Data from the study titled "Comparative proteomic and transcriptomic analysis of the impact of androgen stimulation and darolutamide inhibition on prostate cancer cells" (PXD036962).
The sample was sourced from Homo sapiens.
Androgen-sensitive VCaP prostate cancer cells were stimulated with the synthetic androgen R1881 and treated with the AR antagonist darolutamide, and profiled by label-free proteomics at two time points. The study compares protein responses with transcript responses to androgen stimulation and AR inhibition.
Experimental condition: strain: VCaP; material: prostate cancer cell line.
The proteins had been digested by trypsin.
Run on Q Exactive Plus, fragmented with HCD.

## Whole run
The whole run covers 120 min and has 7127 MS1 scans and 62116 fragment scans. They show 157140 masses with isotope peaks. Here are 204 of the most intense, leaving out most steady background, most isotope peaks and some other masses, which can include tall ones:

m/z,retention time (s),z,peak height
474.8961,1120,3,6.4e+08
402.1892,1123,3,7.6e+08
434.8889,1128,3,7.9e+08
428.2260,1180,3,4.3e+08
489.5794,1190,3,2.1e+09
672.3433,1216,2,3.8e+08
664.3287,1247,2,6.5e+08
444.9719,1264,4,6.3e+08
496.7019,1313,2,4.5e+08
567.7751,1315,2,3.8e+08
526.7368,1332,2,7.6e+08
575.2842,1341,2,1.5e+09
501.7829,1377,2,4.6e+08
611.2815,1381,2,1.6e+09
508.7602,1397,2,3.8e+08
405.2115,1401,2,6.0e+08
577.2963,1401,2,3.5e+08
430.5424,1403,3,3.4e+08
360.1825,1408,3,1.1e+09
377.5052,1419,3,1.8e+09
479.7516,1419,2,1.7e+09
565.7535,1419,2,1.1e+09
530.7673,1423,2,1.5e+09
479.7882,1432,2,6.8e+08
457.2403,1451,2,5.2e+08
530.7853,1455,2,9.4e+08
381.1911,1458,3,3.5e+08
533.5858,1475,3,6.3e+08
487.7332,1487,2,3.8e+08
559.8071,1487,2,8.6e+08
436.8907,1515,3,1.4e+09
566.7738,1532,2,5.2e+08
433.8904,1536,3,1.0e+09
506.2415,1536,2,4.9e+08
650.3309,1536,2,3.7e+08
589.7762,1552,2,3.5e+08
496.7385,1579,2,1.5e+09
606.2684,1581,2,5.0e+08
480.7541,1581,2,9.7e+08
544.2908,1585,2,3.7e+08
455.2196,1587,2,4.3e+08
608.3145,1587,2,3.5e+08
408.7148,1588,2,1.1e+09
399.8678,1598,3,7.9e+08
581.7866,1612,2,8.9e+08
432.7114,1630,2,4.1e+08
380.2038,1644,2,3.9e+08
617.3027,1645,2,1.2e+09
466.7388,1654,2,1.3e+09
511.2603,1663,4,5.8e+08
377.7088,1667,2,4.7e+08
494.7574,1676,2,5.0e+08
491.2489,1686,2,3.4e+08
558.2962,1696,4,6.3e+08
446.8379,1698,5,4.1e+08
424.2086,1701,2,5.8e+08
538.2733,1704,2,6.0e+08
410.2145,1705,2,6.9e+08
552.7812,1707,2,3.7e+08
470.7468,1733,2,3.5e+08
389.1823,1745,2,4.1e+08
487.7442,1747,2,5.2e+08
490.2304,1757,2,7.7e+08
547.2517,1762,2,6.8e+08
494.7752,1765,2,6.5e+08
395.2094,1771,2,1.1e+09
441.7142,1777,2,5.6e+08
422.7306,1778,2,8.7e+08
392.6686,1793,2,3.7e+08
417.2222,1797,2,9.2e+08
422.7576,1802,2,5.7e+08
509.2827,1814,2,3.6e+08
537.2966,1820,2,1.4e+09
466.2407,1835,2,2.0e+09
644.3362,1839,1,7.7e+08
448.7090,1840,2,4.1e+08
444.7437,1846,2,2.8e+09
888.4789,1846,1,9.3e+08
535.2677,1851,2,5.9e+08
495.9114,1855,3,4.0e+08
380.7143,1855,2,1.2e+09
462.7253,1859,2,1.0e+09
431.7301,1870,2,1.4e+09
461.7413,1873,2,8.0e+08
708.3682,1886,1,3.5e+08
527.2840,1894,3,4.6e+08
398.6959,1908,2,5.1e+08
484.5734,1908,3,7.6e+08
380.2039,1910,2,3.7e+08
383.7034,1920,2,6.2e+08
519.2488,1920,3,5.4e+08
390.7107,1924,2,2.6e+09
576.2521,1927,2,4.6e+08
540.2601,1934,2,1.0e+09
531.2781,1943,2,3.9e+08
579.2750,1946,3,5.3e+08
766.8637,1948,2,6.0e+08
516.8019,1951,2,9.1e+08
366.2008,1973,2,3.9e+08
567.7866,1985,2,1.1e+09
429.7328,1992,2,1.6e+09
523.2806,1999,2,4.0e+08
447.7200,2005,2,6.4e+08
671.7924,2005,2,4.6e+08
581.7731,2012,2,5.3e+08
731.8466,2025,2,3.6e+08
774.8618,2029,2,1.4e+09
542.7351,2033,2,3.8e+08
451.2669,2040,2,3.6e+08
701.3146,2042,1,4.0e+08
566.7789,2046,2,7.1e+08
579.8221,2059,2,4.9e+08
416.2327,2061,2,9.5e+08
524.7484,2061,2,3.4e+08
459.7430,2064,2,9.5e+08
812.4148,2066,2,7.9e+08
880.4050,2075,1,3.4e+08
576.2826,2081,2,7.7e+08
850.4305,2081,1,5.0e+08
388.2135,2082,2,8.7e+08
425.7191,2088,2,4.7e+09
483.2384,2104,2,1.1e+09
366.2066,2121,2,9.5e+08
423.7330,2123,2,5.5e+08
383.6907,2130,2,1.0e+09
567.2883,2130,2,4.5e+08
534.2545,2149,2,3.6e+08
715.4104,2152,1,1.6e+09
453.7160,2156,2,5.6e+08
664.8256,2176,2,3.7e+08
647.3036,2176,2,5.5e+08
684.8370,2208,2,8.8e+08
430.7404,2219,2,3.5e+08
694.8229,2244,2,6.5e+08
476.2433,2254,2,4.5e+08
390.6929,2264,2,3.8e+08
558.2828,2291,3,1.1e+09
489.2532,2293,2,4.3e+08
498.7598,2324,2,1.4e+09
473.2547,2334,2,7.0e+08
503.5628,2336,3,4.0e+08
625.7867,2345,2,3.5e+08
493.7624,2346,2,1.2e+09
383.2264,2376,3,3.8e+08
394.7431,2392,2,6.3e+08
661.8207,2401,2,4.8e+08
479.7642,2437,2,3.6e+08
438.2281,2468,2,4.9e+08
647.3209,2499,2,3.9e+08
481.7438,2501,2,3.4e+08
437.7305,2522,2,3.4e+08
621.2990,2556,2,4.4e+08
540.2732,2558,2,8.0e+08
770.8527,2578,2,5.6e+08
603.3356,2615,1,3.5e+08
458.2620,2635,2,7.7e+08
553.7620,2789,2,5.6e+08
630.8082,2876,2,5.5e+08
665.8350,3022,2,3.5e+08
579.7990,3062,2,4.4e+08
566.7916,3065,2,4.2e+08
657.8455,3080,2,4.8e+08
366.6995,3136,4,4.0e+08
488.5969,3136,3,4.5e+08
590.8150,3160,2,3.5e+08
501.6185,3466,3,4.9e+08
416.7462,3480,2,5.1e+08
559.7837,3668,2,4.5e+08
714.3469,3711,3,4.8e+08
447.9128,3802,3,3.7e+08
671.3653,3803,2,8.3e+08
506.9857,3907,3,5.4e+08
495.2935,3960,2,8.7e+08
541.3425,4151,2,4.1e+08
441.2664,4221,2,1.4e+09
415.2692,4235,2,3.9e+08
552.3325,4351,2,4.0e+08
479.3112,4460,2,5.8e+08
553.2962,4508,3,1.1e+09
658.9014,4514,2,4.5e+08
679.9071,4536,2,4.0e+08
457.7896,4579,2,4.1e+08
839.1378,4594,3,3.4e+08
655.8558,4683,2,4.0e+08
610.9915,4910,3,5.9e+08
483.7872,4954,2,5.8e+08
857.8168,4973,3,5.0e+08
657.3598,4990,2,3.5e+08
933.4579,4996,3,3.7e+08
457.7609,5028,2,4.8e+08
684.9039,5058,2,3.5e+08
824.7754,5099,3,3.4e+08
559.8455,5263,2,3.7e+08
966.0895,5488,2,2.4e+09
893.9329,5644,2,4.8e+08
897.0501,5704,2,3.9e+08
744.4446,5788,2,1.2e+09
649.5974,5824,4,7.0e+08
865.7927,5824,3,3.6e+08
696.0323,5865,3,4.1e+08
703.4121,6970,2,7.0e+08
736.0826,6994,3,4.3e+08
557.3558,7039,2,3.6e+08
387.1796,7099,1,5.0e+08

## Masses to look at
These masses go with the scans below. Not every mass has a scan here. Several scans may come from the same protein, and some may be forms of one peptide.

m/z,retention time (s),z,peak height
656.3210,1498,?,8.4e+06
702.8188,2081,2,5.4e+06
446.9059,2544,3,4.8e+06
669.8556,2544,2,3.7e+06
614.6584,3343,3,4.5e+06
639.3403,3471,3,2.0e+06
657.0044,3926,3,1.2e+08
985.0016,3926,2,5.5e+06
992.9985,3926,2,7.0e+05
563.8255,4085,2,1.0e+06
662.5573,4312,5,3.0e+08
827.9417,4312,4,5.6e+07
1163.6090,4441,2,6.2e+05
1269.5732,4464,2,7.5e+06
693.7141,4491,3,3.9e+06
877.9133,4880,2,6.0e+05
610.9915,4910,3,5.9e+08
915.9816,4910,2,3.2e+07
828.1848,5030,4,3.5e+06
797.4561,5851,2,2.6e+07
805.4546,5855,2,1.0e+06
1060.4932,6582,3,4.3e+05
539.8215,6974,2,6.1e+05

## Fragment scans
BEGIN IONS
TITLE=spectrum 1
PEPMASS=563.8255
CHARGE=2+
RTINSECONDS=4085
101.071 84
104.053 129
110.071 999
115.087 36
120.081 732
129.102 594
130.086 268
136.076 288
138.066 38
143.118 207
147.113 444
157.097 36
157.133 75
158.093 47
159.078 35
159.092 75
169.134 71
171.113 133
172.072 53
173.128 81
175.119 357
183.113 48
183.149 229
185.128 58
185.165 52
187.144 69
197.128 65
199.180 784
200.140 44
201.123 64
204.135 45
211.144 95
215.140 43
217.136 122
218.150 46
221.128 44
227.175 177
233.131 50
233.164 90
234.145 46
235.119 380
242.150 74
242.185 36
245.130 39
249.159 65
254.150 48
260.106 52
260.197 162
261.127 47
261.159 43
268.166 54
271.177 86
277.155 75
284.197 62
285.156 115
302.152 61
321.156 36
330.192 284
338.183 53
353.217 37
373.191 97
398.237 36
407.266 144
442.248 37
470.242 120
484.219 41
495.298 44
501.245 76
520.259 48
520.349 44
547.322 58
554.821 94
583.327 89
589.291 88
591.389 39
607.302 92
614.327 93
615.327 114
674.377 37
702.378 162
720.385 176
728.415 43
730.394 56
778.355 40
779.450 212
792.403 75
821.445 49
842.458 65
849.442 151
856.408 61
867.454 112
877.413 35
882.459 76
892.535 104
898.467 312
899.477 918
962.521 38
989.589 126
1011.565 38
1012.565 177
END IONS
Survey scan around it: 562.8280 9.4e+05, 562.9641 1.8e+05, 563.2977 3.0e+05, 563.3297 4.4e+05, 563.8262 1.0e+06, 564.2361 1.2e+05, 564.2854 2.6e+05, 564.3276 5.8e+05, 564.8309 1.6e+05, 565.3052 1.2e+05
Interpretation: HPLGMAIFLK
Assignment confidence: 0.99
Source protein: Fatty acid synthase (FASN, P49327)
Peak identities:
110.07,imm H
120.08,imm F
129.10,y1-H2O+
147.11,y1+
235.12,b2+
330.19,b3-H2O+
130.09,y1-NH3+
779.45,y7+
720.39,b7+
260.20,y2+
702.38,b7-H2O+
849.44,b8-H2O+
407.27,y3+
104.05,imm M
989.59,y9+
470.24,PLGMA internal
867.45,b8+
892.54,y8+
373.19,LGMA internal
554.82,precursor-H2O++
607.30,b6+
583.33,PLGMAI internal
589.29,b6-H2O+
302.15,LGM internal
268.17,PLG internal
260.11,GMA internal
495.30,y9++
520.35,y4+
591.39,y5+
962.52,b9-H2O+
242.19,y2-H2O+

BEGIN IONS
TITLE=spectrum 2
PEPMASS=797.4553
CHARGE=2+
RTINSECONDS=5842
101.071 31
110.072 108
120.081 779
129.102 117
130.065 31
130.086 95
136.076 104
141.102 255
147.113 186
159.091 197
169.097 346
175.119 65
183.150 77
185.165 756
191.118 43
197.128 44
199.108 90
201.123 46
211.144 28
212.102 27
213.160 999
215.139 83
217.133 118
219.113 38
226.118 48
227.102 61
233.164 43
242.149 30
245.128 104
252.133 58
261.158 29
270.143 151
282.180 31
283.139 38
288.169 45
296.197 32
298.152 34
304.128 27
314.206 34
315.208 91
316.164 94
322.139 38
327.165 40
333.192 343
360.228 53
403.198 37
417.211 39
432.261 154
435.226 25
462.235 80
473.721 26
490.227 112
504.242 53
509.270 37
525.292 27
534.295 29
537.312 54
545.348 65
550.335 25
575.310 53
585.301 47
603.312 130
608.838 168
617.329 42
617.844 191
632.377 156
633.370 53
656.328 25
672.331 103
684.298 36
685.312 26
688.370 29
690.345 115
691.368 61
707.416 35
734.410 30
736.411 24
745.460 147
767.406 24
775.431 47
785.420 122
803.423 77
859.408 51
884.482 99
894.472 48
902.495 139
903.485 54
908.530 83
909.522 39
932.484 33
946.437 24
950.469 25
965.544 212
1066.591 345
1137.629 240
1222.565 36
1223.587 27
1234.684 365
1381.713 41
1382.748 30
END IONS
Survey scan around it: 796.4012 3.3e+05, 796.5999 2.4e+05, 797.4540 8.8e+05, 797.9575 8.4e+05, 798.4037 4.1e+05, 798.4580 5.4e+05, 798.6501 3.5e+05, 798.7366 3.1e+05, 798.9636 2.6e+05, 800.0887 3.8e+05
Interpretation: VLFPATGYLSIVWK
Assignment confidence: 0.99
Source protein: Fatty acid synthase (FASN, P49327)
Peak identities:
213.16,b2+
120.08,imm F
185.17,a2+
1234.68,y11+
169.10,PA internal
1066.59,y9+
333.19,y2+
141.10,PA-CO internal
1137.63,y10+
965.54,y8+
159.09,imm W
617.84,y11++
147.11,y1+
608.84,y11-H2O++
632.38,y5+
432.26,y3+
270.14,PAT internal
745.46,y6+
603.31,PATGYL internal
217.13,FP-CO internal
129.10,y1-H2O+
490.23,PATGY internal
136.08,imm Y
245.13,FP internal
130.09,y1-NH3+
316.16,y2-NH3+
908.53,y7+
545.35,y4+
252.13,PAT-H2O internal
360.23,b3+
201.12,LS internal
233.16,LF-CO internal
327.17,PATG internal
417.21,FPAT internal
322.14,TGY internal
314.21,LSI internal
296.20,LSI-H2O internal
261.16,LF internal
304.13,TGY-H2O internal
525.29,y9-NH3++
435.23,TGYL internal

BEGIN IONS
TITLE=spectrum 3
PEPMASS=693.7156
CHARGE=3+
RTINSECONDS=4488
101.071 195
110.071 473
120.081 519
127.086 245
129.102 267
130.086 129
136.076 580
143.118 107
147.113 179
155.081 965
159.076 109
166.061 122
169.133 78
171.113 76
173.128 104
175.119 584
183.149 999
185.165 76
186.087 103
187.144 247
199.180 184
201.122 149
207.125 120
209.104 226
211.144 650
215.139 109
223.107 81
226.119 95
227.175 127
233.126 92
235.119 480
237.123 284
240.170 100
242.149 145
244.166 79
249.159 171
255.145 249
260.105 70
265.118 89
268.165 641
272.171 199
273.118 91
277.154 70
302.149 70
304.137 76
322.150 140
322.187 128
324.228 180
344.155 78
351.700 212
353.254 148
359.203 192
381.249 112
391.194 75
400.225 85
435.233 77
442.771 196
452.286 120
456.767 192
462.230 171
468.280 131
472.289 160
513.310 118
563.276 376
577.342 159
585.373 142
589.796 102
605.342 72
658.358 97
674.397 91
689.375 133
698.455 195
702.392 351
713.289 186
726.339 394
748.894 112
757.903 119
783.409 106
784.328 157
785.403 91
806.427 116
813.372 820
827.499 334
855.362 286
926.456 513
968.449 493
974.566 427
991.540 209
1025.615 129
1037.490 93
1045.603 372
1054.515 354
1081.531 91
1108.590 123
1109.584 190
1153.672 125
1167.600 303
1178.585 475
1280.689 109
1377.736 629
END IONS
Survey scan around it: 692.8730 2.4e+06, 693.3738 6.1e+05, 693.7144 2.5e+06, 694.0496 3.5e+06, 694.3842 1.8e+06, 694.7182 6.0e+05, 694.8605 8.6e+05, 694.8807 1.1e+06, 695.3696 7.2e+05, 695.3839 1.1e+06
Interpretation: PGLLSPHPLLQLSYTATDR
Assignment confidence: 0.99
Source protein: Fatty acid synthase (FASN, P49327)
Peak identities:
183.15,PL-CO internal
155.08,b2+
813.37,y7+
211.14,PL internal
268.17,b3+
1377.74,y12+
175.12,y1+
136.08,imm Y
926.46,y8+
235.12,PH internal
110.07,imm H
726.34,y6+
563.28,y5+
1054.52,y9+
702.39,b7+
1167.60,y10+
237.12,YT-CO internal
127.09,a2+
351.70,b7++
991.54,y18++
101.07,imm Q
456.77,b9++
199.18,LL-CO internal
324.23,PLL internal
462.23,y4+
577.34,b11++
201.12,LS internal
353.25,a4+
242.15,LQ internal
322.15,SPH internal
689.38,y12++
468.28,b5+
1025.62,b10+
227.18,LL internal
1153.67,b11+
452.29,PLLQ internal
207.13,PH-CO internal
757.90,y13++
513.31,b10++
806.43,y14++
381.25,b4+
748.89,y13-H2O++
1280.69,y11+
143.12,GL-CO internal
173.13,LS-CO internal
240.17,a3+
1037.49,y9-NH3+
674.40,a7+
273.12,y2-NH3+
265.12,YT internal
400.23,b8++
223.11,y4-NH3++
435.23,LSPH internal
171.11,GL internal
304.14,SPH-H2O internal
391.19,y3+

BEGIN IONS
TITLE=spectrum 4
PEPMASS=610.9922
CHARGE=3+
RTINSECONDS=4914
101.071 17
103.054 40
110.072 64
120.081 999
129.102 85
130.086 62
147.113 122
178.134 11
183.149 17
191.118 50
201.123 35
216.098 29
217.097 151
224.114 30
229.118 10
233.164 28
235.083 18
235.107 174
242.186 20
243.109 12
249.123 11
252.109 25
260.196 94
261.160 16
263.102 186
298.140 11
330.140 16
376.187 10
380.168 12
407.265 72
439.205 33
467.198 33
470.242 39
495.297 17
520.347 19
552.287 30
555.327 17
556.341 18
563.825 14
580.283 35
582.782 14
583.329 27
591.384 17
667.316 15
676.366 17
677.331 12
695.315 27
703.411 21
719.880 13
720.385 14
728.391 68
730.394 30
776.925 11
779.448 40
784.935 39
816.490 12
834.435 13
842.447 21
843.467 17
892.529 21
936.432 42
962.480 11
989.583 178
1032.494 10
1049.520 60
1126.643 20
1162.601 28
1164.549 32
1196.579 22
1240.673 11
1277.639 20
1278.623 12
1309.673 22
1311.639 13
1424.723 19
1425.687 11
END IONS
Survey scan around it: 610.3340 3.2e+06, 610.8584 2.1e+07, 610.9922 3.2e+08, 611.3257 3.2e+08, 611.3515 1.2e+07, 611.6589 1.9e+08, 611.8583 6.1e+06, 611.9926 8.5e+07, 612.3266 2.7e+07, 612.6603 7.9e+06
Relative to scan 1, this peptide measures about 704.32 Da heavier. Recurring here: scan 1's y2+, y3+, y4+, y5+, y7+, y8+, y9+ and y9++.
Interpretation: FDLSQNHPLGMAIFLK
Assignment confidence: 0.99
Source protein: Fatty acid synthase (FASN, P49327)
Peak identities:
120.08,imm F
263.10,b2+
989.58,y9+
235.11,a2+
147.11,y1+
260.20,y2+
129.10,y1-H2O+
407.27,y3+
728.39,y13++
110.07,imm H
130.09,y1-NH3+
779.45,y7+
784.94,y14++
470.24,PLGMA internal
201.12,LS internal
467.20,SQNH internal
224.11,NH-CO internal
216.10,SQ internal
233.16,IF-CO internal
583.33,PLGMAI internal
252.11,NH internal
842.45,y15++
892.53,y8+
242.19,y2-H2O+
1126.64,y10+
520.35,y4+
495.30,y9++
676.37,y12-NH3++
591.38,y5+
101.07,imm Q
330.14,SQN internal
261.16,IF internal
563.83,y10++
720.39,y13-NH3++ M+1
719.88,y13-NH3++
243.11,QN internal
380.17,QNH internal
376.19,b3+
229.12,DL internal

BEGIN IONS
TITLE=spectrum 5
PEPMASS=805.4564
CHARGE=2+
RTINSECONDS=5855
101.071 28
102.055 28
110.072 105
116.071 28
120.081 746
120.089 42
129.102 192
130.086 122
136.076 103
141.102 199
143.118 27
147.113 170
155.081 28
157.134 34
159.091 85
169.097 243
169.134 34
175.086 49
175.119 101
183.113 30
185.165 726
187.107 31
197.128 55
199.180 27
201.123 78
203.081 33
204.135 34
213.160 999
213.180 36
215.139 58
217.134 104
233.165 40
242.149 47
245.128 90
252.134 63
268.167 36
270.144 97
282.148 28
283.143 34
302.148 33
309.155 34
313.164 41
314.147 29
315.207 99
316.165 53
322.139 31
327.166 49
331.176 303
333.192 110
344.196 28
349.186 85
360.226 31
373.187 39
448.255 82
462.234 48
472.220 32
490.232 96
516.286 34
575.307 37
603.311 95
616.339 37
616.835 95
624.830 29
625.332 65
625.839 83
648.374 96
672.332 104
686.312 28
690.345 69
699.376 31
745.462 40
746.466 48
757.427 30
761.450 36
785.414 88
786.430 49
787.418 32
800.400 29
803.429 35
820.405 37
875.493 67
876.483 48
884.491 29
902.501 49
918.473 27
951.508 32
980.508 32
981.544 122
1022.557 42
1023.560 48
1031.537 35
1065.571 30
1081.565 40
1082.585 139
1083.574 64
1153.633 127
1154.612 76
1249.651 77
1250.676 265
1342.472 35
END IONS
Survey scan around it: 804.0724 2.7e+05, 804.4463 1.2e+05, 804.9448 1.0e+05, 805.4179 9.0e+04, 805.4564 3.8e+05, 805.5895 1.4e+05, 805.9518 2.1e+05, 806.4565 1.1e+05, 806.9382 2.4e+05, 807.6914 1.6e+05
Relative to scan 2, the neutral mass is about 16.00 Da heavier. Shared peaks include that scan's b2+, b3+ and y1+. Moved by the same mass: scan 2's y2+ to 349.19, y3+ to 448.26, y5+ to 648.37, y6+ to 761.45, y8+ to 981.54.
Interpretation: VLFPATGYLSIVW[Oxidation]K
Assignment confidence: 0.75
Source protein: Fatty acid synthase (FASN, P49327), if the peptide is right
Peak identities:
213.16,b2+
120.08,imm F
185.17,a2+
331.18,y2-H2O+
1250.68,y11+
169.10,PA internal
141.10,PA-CO internal
129.10,y1-H2O+
147.11,y1+
1082.59,y9+
1153.63,y10+
130.09,y1-NH3+
981.54,y8+
217.13,FP-CO internal
136.08,imm Y
270.14,PAT internal
490.23,PATGY internal
648.37,y5+
616.84,y11-H2O++
603.31,PATGYL internal
245.13,FP internal
349.19,y2+
159.09,imm W
625.84,y11++
448.26,y3+
201.12,LS internal
252.13,PAT-H2O internal
316.17,FPA internal
327.17,PATG internal
761.45,y6+
302.15,VW[Oxidation] internal
360.23,b3+
699.38,y12++
322.14,TGY internal
183.11,LS-H2O internal

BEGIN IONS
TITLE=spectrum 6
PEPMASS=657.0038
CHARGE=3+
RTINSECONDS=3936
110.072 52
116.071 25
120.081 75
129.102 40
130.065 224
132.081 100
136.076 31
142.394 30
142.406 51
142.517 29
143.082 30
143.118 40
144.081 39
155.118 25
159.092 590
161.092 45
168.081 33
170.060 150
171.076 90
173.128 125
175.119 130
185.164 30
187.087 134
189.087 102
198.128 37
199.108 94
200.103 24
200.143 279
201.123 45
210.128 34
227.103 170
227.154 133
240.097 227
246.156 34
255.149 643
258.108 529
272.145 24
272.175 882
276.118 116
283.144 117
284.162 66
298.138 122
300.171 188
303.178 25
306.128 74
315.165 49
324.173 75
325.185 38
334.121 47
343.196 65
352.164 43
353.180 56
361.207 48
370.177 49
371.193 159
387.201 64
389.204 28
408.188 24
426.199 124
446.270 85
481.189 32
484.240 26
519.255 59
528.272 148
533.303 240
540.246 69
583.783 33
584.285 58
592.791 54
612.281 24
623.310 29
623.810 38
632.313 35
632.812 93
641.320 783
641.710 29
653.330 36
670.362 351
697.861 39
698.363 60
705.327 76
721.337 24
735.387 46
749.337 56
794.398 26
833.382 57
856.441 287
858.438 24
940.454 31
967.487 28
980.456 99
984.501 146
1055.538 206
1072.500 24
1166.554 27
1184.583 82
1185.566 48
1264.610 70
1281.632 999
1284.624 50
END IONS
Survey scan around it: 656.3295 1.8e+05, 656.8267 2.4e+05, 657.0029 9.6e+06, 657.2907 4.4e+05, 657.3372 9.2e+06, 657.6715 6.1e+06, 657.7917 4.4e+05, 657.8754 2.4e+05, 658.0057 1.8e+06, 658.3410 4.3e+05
Interpretation: WLSTSIPEAQWHSSLAR
Assignment confidence: 0.99
Source protein: Fatty acid synthase (FASN, P49327)
Peak identities:
1281.63,y11+
272.18,a2+
641.32,y11++
159.09,imm W
258.11,STS-H2O internal
670.36,y6+
856.44,y7+
533.30,y5+
1055.54,y9+
300.17,b2+
227.10,PE internal
528.27,y9++
984.50,y8+
175.12,y1+
173.13,LS-CO internal
426.20,PEAQ internal
298.14,PEA internal
276.12,STS internal
189.09,ST internal
199.11,PE-CO internal
632.81,y11-NH3++
171.08,ST-H2O internal
446.27,y4+
1184.58,y10+
1264.61,y11-NH3+
387.20,b3+
698.36,y12++ M+1
584.29,y10-NH3++
749.34,PEAQWH internal
592.79,y10++
110.07,imm H
201.12,LS internal
161.09,ST-CO internal
697.86,y12++
653.33,y6-NH3+
632.31,y11-H2O++
246.16,y2+
583.78,y10-H2O++
389.20,LSTS internal
967.49,b9-H2O+
484.24,y8-NH3++
200.10,AQ internal
612.28,PEAQW internal
Likely also present: M[Oxidation]WFQWSEQR, charge 2, m/z 657.29; its peaks: y2+ 303.18, b2+ 334.12, b3+ 481.19, y4+ 519.26, y5+ 705.33, y7+ 980.46

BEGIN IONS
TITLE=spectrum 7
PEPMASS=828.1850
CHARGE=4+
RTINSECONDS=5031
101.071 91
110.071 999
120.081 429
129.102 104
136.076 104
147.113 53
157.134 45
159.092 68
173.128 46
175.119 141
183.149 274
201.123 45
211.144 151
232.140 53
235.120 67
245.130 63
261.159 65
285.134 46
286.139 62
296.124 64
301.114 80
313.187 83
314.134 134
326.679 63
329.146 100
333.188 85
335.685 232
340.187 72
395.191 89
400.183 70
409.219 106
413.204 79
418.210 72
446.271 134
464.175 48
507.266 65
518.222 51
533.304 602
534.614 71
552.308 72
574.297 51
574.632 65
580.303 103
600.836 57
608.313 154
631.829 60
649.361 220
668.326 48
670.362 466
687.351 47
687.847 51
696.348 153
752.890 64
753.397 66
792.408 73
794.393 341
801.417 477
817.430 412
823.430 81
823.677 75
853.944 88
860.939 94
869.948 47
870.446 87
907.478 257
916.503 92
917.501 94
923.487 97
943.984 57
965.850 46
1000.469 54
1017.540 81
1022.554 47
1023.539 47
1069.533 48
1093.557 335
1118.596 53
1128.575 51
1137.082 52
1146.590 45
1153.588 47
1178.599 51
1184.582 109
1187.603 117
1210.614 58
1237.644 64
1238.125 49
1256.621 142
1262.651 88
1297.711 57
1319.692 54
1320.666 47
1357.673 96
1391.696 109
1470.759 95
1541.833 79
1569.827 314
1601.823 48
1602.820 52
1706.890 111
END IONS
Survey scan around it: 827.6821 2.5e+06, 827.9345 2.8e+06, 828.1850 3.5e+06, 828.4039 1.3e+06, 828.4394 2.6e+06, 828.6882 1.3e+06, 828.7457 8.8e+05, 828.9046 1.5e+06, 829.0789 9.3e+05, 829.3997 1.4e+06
Interpretation: LN[Deamidated]SVQSSERPLFLVHPIEGSTTVFHSLASR
Assignment confidence: 0.80
Also possible: LNSVQ[Deamidated]SSERPLFLVHPIEGSTTVFHSLASR, 0.05
Source protein: Fatty acid synthase (FASN, P49327)
Peak identities under the best match:
110.07,imm H
533.30,y5+
801.42,y15++
670.36,y6+
120.08,imm F
817.43,y7+
183.15,PL-CO internal
335.69,y6++
696.35,y13++
211.14,PL internal
175.12,y1+
446.27,y4+
1391.70,y13+
409.22,y7++
580.30,y16+++
860.94,y16-H2O++
917.50,y8+ M+1
916.50,y8+
101.07,imm Q
1262.65,y12+
870.45,y16++ M+1
333.19,y3+
1017.54,y9+
823.68,precursor-H2O++++
792.41,y15-H2O++
340.19,PIE internal
534.61,y15+++
235.12,HP internal
753.40,y14++ M+1
261.16,LF internal
752.89,y14++
326.68,y6-H2O++
631.83,y12++
1118.60,y10+
1602.82,y15+ M+1
687.85,y13-H2O++ M+1
1601.82,y15+
687.35,y13-H2O++
869.95,y16++
285.13,FH internal
965.85,y26+++
201.12,a2+

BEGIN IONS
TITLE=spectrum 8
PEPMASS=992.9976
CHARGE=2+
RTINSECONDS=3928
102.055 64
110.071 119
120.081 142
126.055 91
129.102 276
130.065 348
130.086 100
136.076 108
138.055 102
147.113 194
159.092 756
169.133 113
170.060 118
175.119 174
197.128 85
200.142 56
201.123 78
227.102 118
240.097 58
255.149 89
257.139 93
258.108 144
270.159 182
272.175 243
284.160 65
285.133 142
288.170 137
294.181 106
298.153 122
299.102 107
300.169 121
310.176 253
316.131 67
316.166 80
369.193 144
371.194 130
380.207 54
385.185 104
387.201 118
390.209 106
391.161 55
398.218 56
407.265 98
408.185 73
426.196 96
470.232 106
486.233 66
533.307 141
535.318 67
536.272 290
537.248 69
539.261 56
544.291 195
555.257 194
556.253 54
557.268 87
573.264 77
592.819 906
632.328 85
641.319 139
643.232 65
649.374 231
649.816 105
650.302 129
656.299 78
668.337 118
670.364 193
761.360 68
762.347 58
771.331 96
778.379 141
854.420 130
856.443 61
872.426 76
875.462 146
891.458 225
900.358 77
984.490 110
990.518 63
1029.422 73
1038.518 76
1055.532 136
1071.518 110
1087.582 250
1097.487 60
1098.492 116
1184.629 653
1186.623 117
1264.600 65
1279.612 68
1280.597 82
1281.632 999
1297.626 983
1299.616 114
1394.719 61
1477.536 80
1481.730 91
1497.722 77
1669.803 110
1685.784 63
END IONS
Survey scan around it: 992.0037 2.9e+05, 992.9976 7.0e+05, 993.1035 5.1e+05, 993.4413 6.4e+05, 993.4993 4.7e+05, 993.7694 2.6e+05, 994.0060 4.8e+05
Interpretation: unidentified

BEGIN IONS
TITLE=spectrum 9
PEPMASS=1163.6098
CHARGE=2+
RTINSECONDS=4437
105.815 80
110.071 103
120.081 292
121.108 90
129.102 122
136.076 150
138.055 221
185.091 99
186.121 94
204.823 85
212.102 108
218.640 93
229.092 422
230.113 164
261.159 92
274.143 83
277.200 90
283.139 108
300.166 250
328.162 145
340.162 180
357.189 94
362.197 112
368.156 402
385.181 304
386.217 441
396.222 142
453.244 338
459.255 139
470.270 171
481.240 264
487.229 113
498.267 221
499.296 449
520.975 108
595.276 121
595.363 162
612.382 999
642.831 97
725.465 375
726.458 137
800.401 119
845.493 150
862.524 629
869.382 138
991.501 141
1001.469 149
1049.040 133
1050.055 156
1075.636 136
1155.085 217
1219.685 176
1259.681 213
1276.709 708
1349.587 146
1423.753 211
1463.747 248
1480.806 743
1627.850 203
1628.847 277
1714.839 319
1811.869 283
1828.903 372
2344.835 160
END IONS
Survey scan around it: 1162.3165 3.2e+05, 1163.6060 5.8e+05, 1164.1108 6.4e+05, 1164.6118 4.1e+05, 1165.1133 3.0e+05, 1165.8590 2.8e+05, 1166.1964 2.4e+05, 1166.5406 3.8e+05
Interpretation: GGNVGINSFGFGGSNVHIILRPN
Assignment confidence: 0.99
Source protein: Fatty acid synthase (FASN, P49327)
Peak identities:
612.38,y5+
1480.81,y14+
1276.71,y12+
862.52,y7+
499.30,y4+
386.22,y3+
229.09,b3+
368.16,b5-NH3+
725.47,y6+
1714.84,b18+
385.18,b5+
120.08,imm F
1628.85,y15+ M+1
481.24,b6-NH3+
300.17,a4+
1463.75,y14-NH3+
498.27,b6+
1155.09,precursor-NH3++
1259.68,y12-NH3+
1423.75,y13+
1627.85,y15+
1219.69,y11+
470.27,a6+
230.11,y2+
595.36,y5-NH3+
845.49,y7-NH3+
328.16,b4+
991.50,y19-NH3++
1075.64,y9+
1049.04,b21++
595.28,b7-NH3+
212.10,y2-H2O+
110.07,imm H
357.19,a5+

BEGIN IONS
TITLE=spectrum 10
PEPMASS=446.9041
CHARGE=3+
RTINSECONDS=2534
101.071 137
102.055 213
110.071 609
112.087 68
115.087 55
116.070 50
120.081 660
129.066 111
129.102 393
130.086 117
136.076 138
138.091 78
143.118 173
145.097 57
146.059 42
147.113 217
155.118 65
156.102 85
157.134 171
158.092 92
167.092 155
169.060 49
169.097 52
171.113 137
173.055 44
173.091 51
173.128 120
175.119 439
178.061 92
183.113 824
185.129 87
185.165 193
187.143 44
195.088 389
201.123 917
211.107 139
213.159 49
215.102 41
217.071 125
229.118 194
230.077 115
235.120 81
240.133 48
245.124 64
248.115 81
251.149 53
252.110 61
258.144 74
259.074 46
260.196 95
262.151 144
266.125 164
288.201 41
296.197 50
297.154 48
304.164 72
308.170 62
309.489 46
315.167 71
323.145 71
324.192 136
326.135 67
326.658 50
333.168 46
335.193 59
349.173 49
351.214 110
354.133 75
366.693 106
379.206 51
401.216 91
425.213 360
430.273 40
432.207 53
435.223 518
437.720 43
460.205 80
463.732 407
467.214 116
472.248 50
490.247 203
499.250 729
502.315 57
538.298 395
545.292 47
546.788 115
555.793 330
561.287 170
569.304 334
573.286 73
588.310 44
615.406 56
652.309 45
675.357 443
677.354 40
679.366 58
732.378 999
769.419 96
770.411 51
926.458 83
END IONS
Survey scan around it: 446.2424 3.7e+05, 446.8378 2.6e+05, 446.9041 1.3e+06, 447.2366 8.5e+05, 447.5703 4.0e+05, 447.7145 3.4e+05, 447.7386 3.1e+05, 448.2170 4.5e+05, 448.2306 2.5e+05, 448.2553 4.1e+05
Interpretation: EVLAGHGHLYSR
Assignment confidence: 0.99
Source protein: Fatty acid synthase (FASN, P49327)
Peak identities:
732.38,y6+
201.12,a2+
499.25,y9++
110.07,imm H
435.22,y7++
675.36,y5+
175.12,y1+
463.73,y8++
538.30,y4+
195.09,GH internal
425.21,y3+
555.79,y10++
102.06,a1+
490.25,y9-H2O++
229.12,b2+
185.17,VL-CO internal
157.13,LA-CO internal
266.13,AGH internal
167.09,GH-CO internal
262.15,y2+
211.11,b2-H2O+
136.08,imm Y
101.07,AG-CO internal
324.19,b3-H2O+
546.79,y10-H2O++
129.07,AG internal
366.69,y6++
158.09,y1-NH3+
185.13,LA internal
926.46,y8+
304.16,b6++
323.15,AGHG internal
112.09,imm R-NH3
245.12,y2-NH3+
308.17,GHL internal
252.11,GHG internal
251.15,HL internal
379.21,LAGH internal
213.16,VL internal
333.17,y9+++

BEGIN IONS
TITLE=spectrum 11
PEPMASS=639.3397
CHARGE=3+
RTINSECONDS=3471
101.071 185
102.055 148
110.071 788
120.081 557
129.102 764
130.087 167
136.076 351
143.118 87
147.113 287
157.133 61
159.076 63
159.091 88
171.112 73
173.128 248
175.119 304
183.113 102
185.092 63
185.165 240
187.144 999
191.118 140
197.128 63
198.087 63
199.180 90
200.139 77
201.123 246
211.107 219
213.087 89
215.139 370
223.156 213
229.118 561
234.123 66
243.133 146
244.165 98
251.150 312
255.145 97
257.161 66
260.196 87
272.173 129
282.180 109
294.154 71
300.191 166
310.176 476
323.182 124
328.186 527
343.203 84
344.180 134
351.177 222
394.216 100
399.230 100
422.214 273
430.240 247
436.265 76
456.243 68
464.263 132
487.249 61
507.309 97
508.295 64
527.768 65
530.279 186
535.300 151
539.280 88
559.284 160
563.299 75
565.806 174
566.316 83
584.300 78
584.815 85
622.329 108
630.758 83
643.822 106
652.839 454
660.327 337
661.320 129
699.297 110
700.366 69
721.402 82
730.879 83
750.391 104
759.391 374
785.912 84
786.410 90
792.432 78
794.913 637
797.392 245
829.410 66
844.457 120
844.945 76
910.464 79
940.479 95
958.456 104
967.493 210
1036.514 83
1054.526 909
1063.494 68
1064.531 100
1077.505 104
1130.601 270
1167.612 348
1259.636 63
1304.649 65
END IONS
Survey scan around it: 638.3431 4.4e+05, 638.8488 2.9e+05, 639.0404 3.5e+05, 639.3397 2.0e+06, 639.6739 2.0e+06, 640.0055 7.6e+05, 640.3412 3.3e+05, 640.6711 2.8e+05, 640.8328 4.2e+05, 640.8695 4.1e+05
Interpretation: [Formyl]-VTVAGGVHISGLHTESAPR
Assignment confidence: 0.85
Source protein: Fatty acid synthase (FASN, P49327)
Peak identities:
1054.53,y10+
110.07,imm H
794.91,y16++
229.12,b2+
328.19,b3+
310.18,b3-H2O+
652.84,y12++
759.39,y15++
1167.61,y11+
660.33,y6+
251.15,HI internal
175.12,y1+
430.24,y4+
201.12,a2+
797.39,y7+
351.18,GGVH internal
211.11,b2-H2O+
223.16,HI-CO internal
967.49,y9+
530.28,y16+++
300.19,a3+
559.28,y5+
102.06,imm E
272.17,y2+
844.46,y17++
643.82,y12-H2O++
750.39,y15-H2O++
399.23,b4+
255.15,y2-NH3+
786.41,y16-NH3++
143.12,VA-CO internal
785.91,y16-H2O++
343.20,y3+
1036.51,y10-H2O+
730.88,y14++
910.46,y8+
584.30,y11++
563.30,y17+++
171.11,VA internal
294.15,GVH internal
456.24,b5+
1304.65,y12+
527.77,y10++
159.08,SA internal

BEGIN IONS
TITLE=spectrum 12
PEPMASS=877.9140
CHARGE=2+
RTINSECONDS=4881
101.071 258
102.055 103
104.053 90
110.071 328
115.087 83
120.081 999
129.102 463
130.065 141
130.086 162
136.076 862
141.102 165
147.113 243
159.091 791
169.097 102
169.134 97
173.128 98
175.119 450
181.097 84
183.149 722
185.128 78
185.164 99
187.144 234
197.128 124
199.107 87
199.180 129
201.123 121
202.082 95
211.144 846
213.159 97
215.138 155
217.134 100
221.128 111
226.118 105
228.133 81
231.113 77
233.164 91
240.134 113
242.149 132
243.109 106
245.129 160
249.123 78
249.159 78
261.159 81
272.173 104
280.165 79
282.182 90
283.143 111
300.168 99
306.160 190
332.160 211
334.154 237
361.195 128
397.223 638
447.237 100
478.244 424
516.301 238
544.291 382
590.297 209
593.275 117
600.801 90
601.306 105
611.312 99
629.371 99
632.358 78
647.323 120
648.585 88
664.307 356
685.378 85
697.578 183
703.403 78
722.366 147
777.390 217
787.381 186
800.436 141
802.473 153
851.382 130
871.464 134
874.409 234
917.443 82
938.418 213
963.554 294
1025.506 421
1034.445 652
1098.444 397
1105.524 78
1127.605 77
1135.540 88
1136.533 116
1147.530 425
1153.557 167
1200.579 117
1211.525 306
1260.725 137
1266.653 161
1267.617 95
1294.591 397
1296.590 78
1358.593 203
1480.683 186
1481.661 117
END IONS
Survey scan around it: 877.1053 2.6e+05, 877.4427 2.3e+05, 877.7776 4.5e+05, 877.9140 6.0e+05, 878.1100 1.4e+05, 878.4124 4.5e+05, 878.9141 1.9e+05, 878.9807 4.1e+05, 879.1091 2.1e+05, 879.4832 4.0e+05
Interpretation: PLWFIC[Carbamidomethyl]SGM[Oxidation]GTQWR
Assignment confidence: 0.99
Source protein: Fatty acid synthase (FASN, P49327)
Peak identities:
120.08,imm F
211.14,b2+
159.09,imm W
183.15,a2+
1034.45,y9-CH4SO+
397.22,b3+
175.12,y1+
1147.53,y10-CH4SO+
1294.59,y11-CH4SO+
1098.44,y9+
544.29,b4+
1211.53,y10+
101.07,imm Q
874.41,y8-CH4SO+
938.42,y8+
590.30,y4+
1358.59,y11+
1480.68,y12-CH4SO+
787.38,y7-CH4SO+
851.38,y7+
361.20,y2+
647.32,y5+
447.24,LWF internal
104.05,imm M

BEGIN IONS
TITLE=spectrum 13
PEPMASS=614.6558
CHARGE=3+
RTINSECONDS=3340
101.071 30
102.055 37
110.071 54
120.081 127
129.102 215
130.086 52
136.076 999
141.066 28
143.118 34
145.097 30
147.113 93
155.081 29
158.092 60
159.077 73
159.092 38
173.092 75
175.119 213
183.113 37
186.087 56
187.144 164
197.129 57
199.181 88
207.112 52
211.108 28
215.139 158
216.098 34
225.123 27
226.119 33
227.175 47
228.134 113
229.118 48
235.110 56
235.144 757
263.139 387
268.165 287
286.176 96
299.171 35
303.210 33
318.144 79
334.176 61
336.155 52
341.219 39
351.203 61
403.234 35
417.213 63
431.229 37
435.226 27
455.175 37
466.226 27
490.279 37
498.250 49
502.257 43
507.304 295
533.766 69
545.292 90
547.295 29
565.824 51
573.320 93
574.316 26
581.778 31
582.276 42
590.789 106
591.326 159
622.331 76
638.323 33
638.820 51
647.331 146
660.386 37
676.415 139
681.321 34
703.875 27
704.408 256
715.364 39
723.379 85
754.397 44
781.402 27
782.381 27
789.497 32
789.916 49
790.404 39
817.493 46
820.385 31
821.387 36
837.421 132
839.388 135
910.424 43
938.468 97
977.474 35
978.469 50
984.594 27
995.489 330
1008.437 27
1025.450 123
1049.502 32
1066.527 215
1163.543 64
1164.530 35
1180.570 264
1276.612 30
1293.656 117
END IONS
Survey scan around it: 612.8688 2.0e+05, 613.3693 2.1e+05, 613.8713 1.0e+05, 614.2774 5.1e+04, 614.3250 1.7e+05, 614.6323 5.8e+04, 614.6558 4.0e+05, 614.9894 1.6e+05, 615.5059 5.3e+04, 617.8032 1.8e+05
Interpretation: unknown

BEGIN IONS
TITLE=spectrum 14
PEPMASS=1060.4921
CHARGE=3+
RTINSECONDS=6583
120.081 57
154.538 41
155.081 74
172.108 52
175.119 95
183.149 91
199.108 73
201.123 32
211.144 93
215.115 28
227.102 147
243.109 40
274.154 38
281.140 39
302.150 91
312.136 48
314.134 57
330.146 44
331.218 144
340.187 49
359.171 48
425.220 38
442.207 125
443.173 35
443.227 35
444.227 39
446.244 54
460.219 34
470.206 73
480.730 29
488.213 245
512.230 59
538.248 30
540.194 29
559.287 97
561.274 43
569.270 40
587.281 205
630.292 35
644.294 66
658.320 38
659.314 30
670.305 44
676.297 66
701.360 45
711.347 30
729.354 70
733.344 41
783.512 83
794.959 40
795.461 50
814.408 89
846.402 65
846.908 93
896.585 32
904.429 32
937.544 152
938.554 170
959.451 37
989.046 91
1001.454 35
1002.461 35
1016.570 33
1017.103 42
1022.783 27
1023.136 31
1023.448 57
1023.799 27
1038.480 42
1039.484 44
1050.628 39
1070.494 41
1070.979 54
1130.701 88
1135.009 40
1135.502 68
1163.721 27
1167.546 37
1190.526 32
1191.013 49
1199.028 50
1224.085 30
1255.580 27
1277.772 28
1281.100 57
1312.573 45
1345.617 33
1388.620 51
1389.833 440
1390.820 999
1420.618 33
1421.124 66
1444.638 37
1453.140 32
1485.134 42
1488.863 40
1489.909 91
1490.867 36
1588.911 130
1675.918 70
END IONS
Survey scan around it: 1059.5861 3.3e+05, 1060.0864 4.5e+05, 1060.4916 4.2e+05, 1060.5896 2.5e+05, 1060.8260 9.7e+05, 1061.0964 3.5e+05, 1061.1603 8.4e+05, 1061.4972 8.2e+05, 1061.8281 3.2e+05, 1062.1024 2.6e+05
Interpretation: LPESENLQEFWDNLIGGVDM[Oxidation]VTDDDRR
Assignment confidence: 0.99
Source protein: Fatty acid synthase (FASN, P49327)
Peak identities:
331.22,y2+
175.12,y1+
846.91,y15++ M+1
211.14,b2+
183.15,a2+
814.41,y15-CH4SO++
1135.50,y19++ M+1
676.30,y5+
1421.12,y24++ M+1
846.40,y15++
512.23,y8++
120.08,imm F
1023.45,y8+
446.24,y3+
1199.03,y20++
340.19,b3+
330.15,y5-NH3++
670.31,b6+
561.27,y4+
1070.49,y18++
1135.01,y19++
281.14,y4++
959.45,y8-CH4SO+
1420.62,y24++
1190.53,y20-NH3++
538.25,b5-H2O+
215.12,y3-NH3++
1255.58,y21++

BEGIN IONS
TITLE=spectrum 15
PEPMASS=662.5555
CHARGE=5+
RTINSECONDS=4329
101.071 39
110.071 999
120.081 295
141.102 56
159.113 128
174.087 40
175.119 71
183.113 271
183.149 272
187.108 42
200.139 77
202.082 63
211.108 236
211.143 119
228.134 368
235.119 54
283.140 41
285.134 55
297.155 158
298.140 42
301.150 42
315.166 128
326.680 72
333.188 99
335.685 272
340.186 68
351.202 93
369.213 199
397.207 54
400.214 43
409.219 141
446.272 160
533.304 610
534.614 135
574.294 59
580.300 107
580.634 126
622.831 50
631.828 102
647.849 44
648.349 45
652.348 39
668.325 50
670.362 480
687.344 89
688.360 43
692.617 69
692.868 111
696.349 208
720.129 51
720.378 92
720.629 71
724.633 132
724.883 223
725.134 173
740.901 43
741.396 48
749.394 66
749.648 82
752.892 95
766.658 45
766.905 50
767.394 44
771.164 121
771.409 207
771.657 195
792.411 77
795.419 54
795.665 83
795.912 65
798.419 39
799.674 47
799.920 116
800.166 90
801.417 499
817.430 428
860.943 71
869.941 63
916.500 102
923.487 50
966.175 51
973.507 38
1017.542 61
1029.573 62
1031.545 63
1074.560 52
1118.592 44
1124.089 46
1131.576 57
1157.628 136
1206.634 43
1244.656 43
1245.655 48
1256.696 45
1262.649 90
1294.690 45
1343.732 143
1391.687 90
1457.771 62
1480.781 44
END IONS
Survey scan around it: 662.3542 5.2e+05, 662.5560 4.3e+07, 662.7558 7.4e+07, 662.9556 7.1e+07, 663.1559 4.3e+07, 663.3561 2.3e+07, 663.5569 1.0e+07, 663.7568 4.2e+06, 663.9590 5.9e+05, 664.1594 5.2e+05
Interpretation: LNSVQSSERPLFLVHPIEGSTTVFHSLASR
Assignment confidence: 0.99
Source protein: Fatty acid synthase (FASN, P49327)
Peak identities:
110.07,imm H
533.30,y5+
801.42,y15++
670.36,y6+
817.43,y7+
228.13,b2+
120.08,imm F
183.15,PL-CO internal
335.69,y6++
211.11,b2-NH3+
696.35,y13++
446.27,y4+
297.16,b3-H2O+
409.22,y7++
534.61,y15+++
315.17,b3+
159.11,SV-CO internal
580.63,y16+++ M+1
211.14,PL internal
580.30,y16+++
631.83,y12++
916.50,y8+
333.19,y3+
752.89,y14++
1262.65,y12+
1391.69,y13+
687.34,y13-H2O++
200.14,a2+
792.41,y15-H2O++
326.68,y6-H2O++
175.12,y1+
860.94,y16-H2O++
340.19,PIE internal
202.08,NS internal
869.94,y16++
1017.54,y9+
285.13,FH internal
235.12,HP internal
397.21,b4-NH3+
1118.59,y10+
400.21,y7-H2O++
301.15,NSV internal
298.14,b3-NH3+
187.11,SV internal
283.14,NSV-H2O internal
174.09,NS-CO internal
652.35,y6-H2O+
101.07,imm Q
798.42,b22+++

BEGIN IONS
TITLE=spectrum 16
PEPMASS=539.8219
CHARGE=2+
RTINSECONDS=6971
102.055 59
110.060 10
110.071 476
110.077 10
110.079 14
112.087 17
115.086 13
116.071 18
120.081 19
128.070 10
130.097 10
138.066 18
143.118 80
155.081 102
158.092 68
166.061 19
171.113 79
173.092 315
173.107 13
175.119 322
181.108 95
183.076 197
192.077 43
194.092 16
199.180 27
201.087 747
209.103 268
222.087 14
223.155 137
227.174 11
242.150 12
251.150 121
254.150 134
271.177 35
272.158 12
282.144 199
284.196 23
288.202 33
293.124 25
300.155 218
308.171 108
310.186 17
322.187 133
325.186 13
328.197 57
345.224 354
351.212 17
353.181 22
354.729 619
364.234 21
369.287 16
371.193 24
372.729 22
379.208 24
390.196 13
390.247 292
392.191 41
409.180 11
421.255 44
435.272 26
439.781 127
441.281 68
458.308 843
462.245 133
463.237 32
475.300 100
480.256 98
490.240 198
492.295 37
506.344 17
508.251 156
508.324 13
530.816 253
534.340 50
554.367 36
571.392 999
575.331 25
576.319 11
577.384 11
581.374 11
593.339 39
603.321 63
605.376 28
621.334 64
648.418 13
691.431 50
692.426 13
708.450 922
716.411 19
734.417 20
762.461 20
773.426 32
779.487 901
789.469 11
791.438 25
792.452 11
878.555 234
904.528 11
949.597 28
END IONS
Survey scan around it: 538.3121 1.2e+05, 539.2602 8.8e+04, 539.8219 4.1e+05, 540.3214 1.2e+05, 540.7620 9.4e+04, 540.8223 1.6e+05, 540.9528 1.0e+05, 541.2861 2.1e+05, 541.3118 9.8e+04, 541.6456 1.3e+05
Interpretation: EAVAHILGIR
Assignment confidence: 0.99
Source protein: Fatty acid synthase (FASN, P49327)
Peak identities:
571.39,y5+
708.45,y6+
779.49,y7+
458.31,y4+
201.09,b2+
354.73,y6++
110.07,imm H
345.22,y3+
175.12,y1+
173.09,a2+
390.25,y7++
209.10,AH internal
530.82,precursor-H2O++
878.56,y8+
300.16,b3+
282.14,b3-H2O+
490.24,b5-H2O+
183.08,b2-H2O+
508.25,b5+
223.16,HI-CO internal
322.19,AHI internal
439.78,y8++
251.15,HI internal
308.17,VAH internal
475.30,y9++
480.26,a5+
181.11,AH-CO internal
143.12,AV-CO internal
171.11,AV internal
158.09,y1-NH3+
441.28,y4-NH3+
621.33,b6+
603.32,b6-H2O+
102.06,a1+
328.20,y3-NH3+
421.26,VAHI internal
593.34,a6+
554.37,y5-NH3+
271.18,y2-NH3+
288.20,y2+
773.43,b8-H2O+
949.60,y9+
199.18,IL-CO internal
435.27,AHIL internal
791.44,b8+
371.19,b4+
379.21,AVAH internal
284.20,ILG internal
353.18,b4-H2O+
364.23,HIL internal
734.42,b7+
762.46,y7-NH3+
716.41,b7-H2O+
112.09,imm R-NH3
242.15,AVA internal
272.16,a3+
227.17,IL internal
904.53,b9+

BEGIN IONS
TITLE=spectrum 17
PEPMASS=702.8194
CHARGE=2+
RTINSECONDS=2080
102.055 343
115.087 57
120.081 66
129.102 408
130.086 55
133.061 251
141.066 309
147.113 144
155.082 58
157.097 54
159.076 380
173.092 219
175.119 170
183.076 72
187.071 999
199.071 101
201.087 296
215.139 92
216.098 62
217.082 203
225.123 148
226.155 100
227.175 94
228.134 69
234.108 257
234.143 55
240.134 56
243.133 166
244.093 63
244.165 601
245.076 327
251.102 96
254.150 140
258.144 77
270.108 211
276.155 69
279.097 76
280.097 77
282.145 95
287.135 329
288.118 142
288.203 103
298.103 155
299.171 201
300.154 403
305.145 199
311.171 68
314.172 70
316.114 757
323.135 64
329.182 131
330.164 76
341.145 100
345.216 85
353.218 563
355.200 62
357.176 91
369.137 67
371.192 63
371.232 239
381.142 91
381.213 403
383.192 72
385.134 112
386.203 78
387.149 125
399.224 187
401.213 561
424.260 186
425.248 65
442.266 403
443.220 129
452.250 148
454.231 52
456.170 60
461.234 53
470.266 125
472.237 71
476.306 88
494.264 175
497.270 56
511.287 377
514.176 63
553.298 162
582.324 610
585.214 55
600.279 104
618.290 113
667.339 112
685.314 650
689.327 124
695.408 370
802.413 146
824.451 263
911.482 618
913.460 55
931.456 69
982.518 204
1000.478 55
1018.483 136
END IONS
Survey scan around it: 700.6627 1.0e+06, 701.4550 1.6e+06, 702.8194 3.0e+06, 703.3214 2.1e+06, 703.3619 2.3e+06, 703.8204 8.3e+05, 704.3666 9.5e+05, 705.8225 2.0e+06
Interpretation: ADEASELAC[Carbamidomethyl]P[Oxidation]TPK
Assignment confidence: 0.55
Source protein: Fatty acid synthase (FASN, P49327), if the peptide is right
Peak identities:
187.07,b2+
316.11,b3+
244.17,y2+
129.10,y1-H2O+
159.08,a2+
102.06,imm E
298.10,b3-H2O+
802.41,y7+
147.11,y1+
288.12,a3+
1018.48,y9+
387.15,b4+
689.33,y6+
618.29,y5+
600.28,y5-H2O+
226.16,y2-H2O+
345.22,y3+
330.16,SEL internal
314.17,ELA internal
931.46,y8+
369.14,b4-H2O+
456.17,b5-H2O+
1000.48,y9-H2O+
130.09,y1-NH3+
585.21,b6-H2O+

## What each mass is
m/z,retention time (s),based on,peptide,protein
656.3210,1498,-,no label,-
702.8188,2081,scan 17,ADEASELAC[Carbamidomethyl]P[Oxidation]TPK (uncertain),"FASN, if the peptide is right"
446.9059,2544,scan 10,EVLAGHGHLYSR,FASN
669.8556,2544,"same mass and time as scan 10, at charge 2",EVLAGHGHLYSR,FASN
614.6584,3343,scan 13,no label,-
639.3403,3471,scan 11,[Formyl]-VTVAGGVHISGLHTESAPR,FASN
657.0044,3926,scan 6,WLSTSIPEAQWHSSLAR,FASN
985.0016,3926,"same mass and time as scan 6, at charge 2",WLSTSIPEAQWHSSLAR,FASN
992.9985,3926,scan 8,no label,-
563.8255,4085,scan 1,HPLGMAIFLK,FASN
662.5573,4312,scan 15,LNSVQSSERPLFLVHPIEGSTTVFHSLASR,FASN
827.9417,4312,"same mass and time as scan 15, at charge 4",LNSVQSSERPLFLVHPIEGSTTVFHSLASR,FASN
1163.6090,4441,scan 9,GGNVGINSFGFGGSNVHIILRPN,FASN
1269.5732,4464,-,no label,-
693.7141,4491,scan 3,PGLLSPHPLLQLSYTATDR,FASN
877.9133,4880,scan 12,PLWFIC[Carbamidomethyl]SGM[Oxidation]GTQWR,FASN
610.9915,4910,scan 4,FDLSQNHPLGMAIFLK,FASN
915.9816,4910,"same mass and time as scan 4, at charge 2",FDLSQNHPLGMAIFLK,FASN
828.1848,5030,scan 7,LN[Deamidated]SVQSSERPLFLVHPIEGSTTVFHSLASR (site uncertain),FASN
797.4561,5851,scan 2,VLFPATGYLSIVWK,FASN
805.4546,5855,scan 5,VLFPATGYLSIVW[Oxidation]K (uncertain),"FASN, if the peptide is right"
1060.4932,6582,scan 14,LPESENLQEFWDNLIGGVDM[Oxidation]VTDDDRR,FASN
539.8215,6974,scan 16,EAVAHILGIR,FASN

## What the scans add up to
- Scans 1, 2, 3, 4, 6, 7, 9, 10, 11, 12, 14, 15 and 16: 12 peptides of Fatty acid synthase (FASN, P49327). These scans cover residues 13-39, 385-407, 491-504, 712-728, 884-897, 1086-1104, 1244-1255, 1257-1275, 1772-1787, 2129-2138 and 2234-2263 of its 2511 residues. Scans 5 and 17 may belong here too.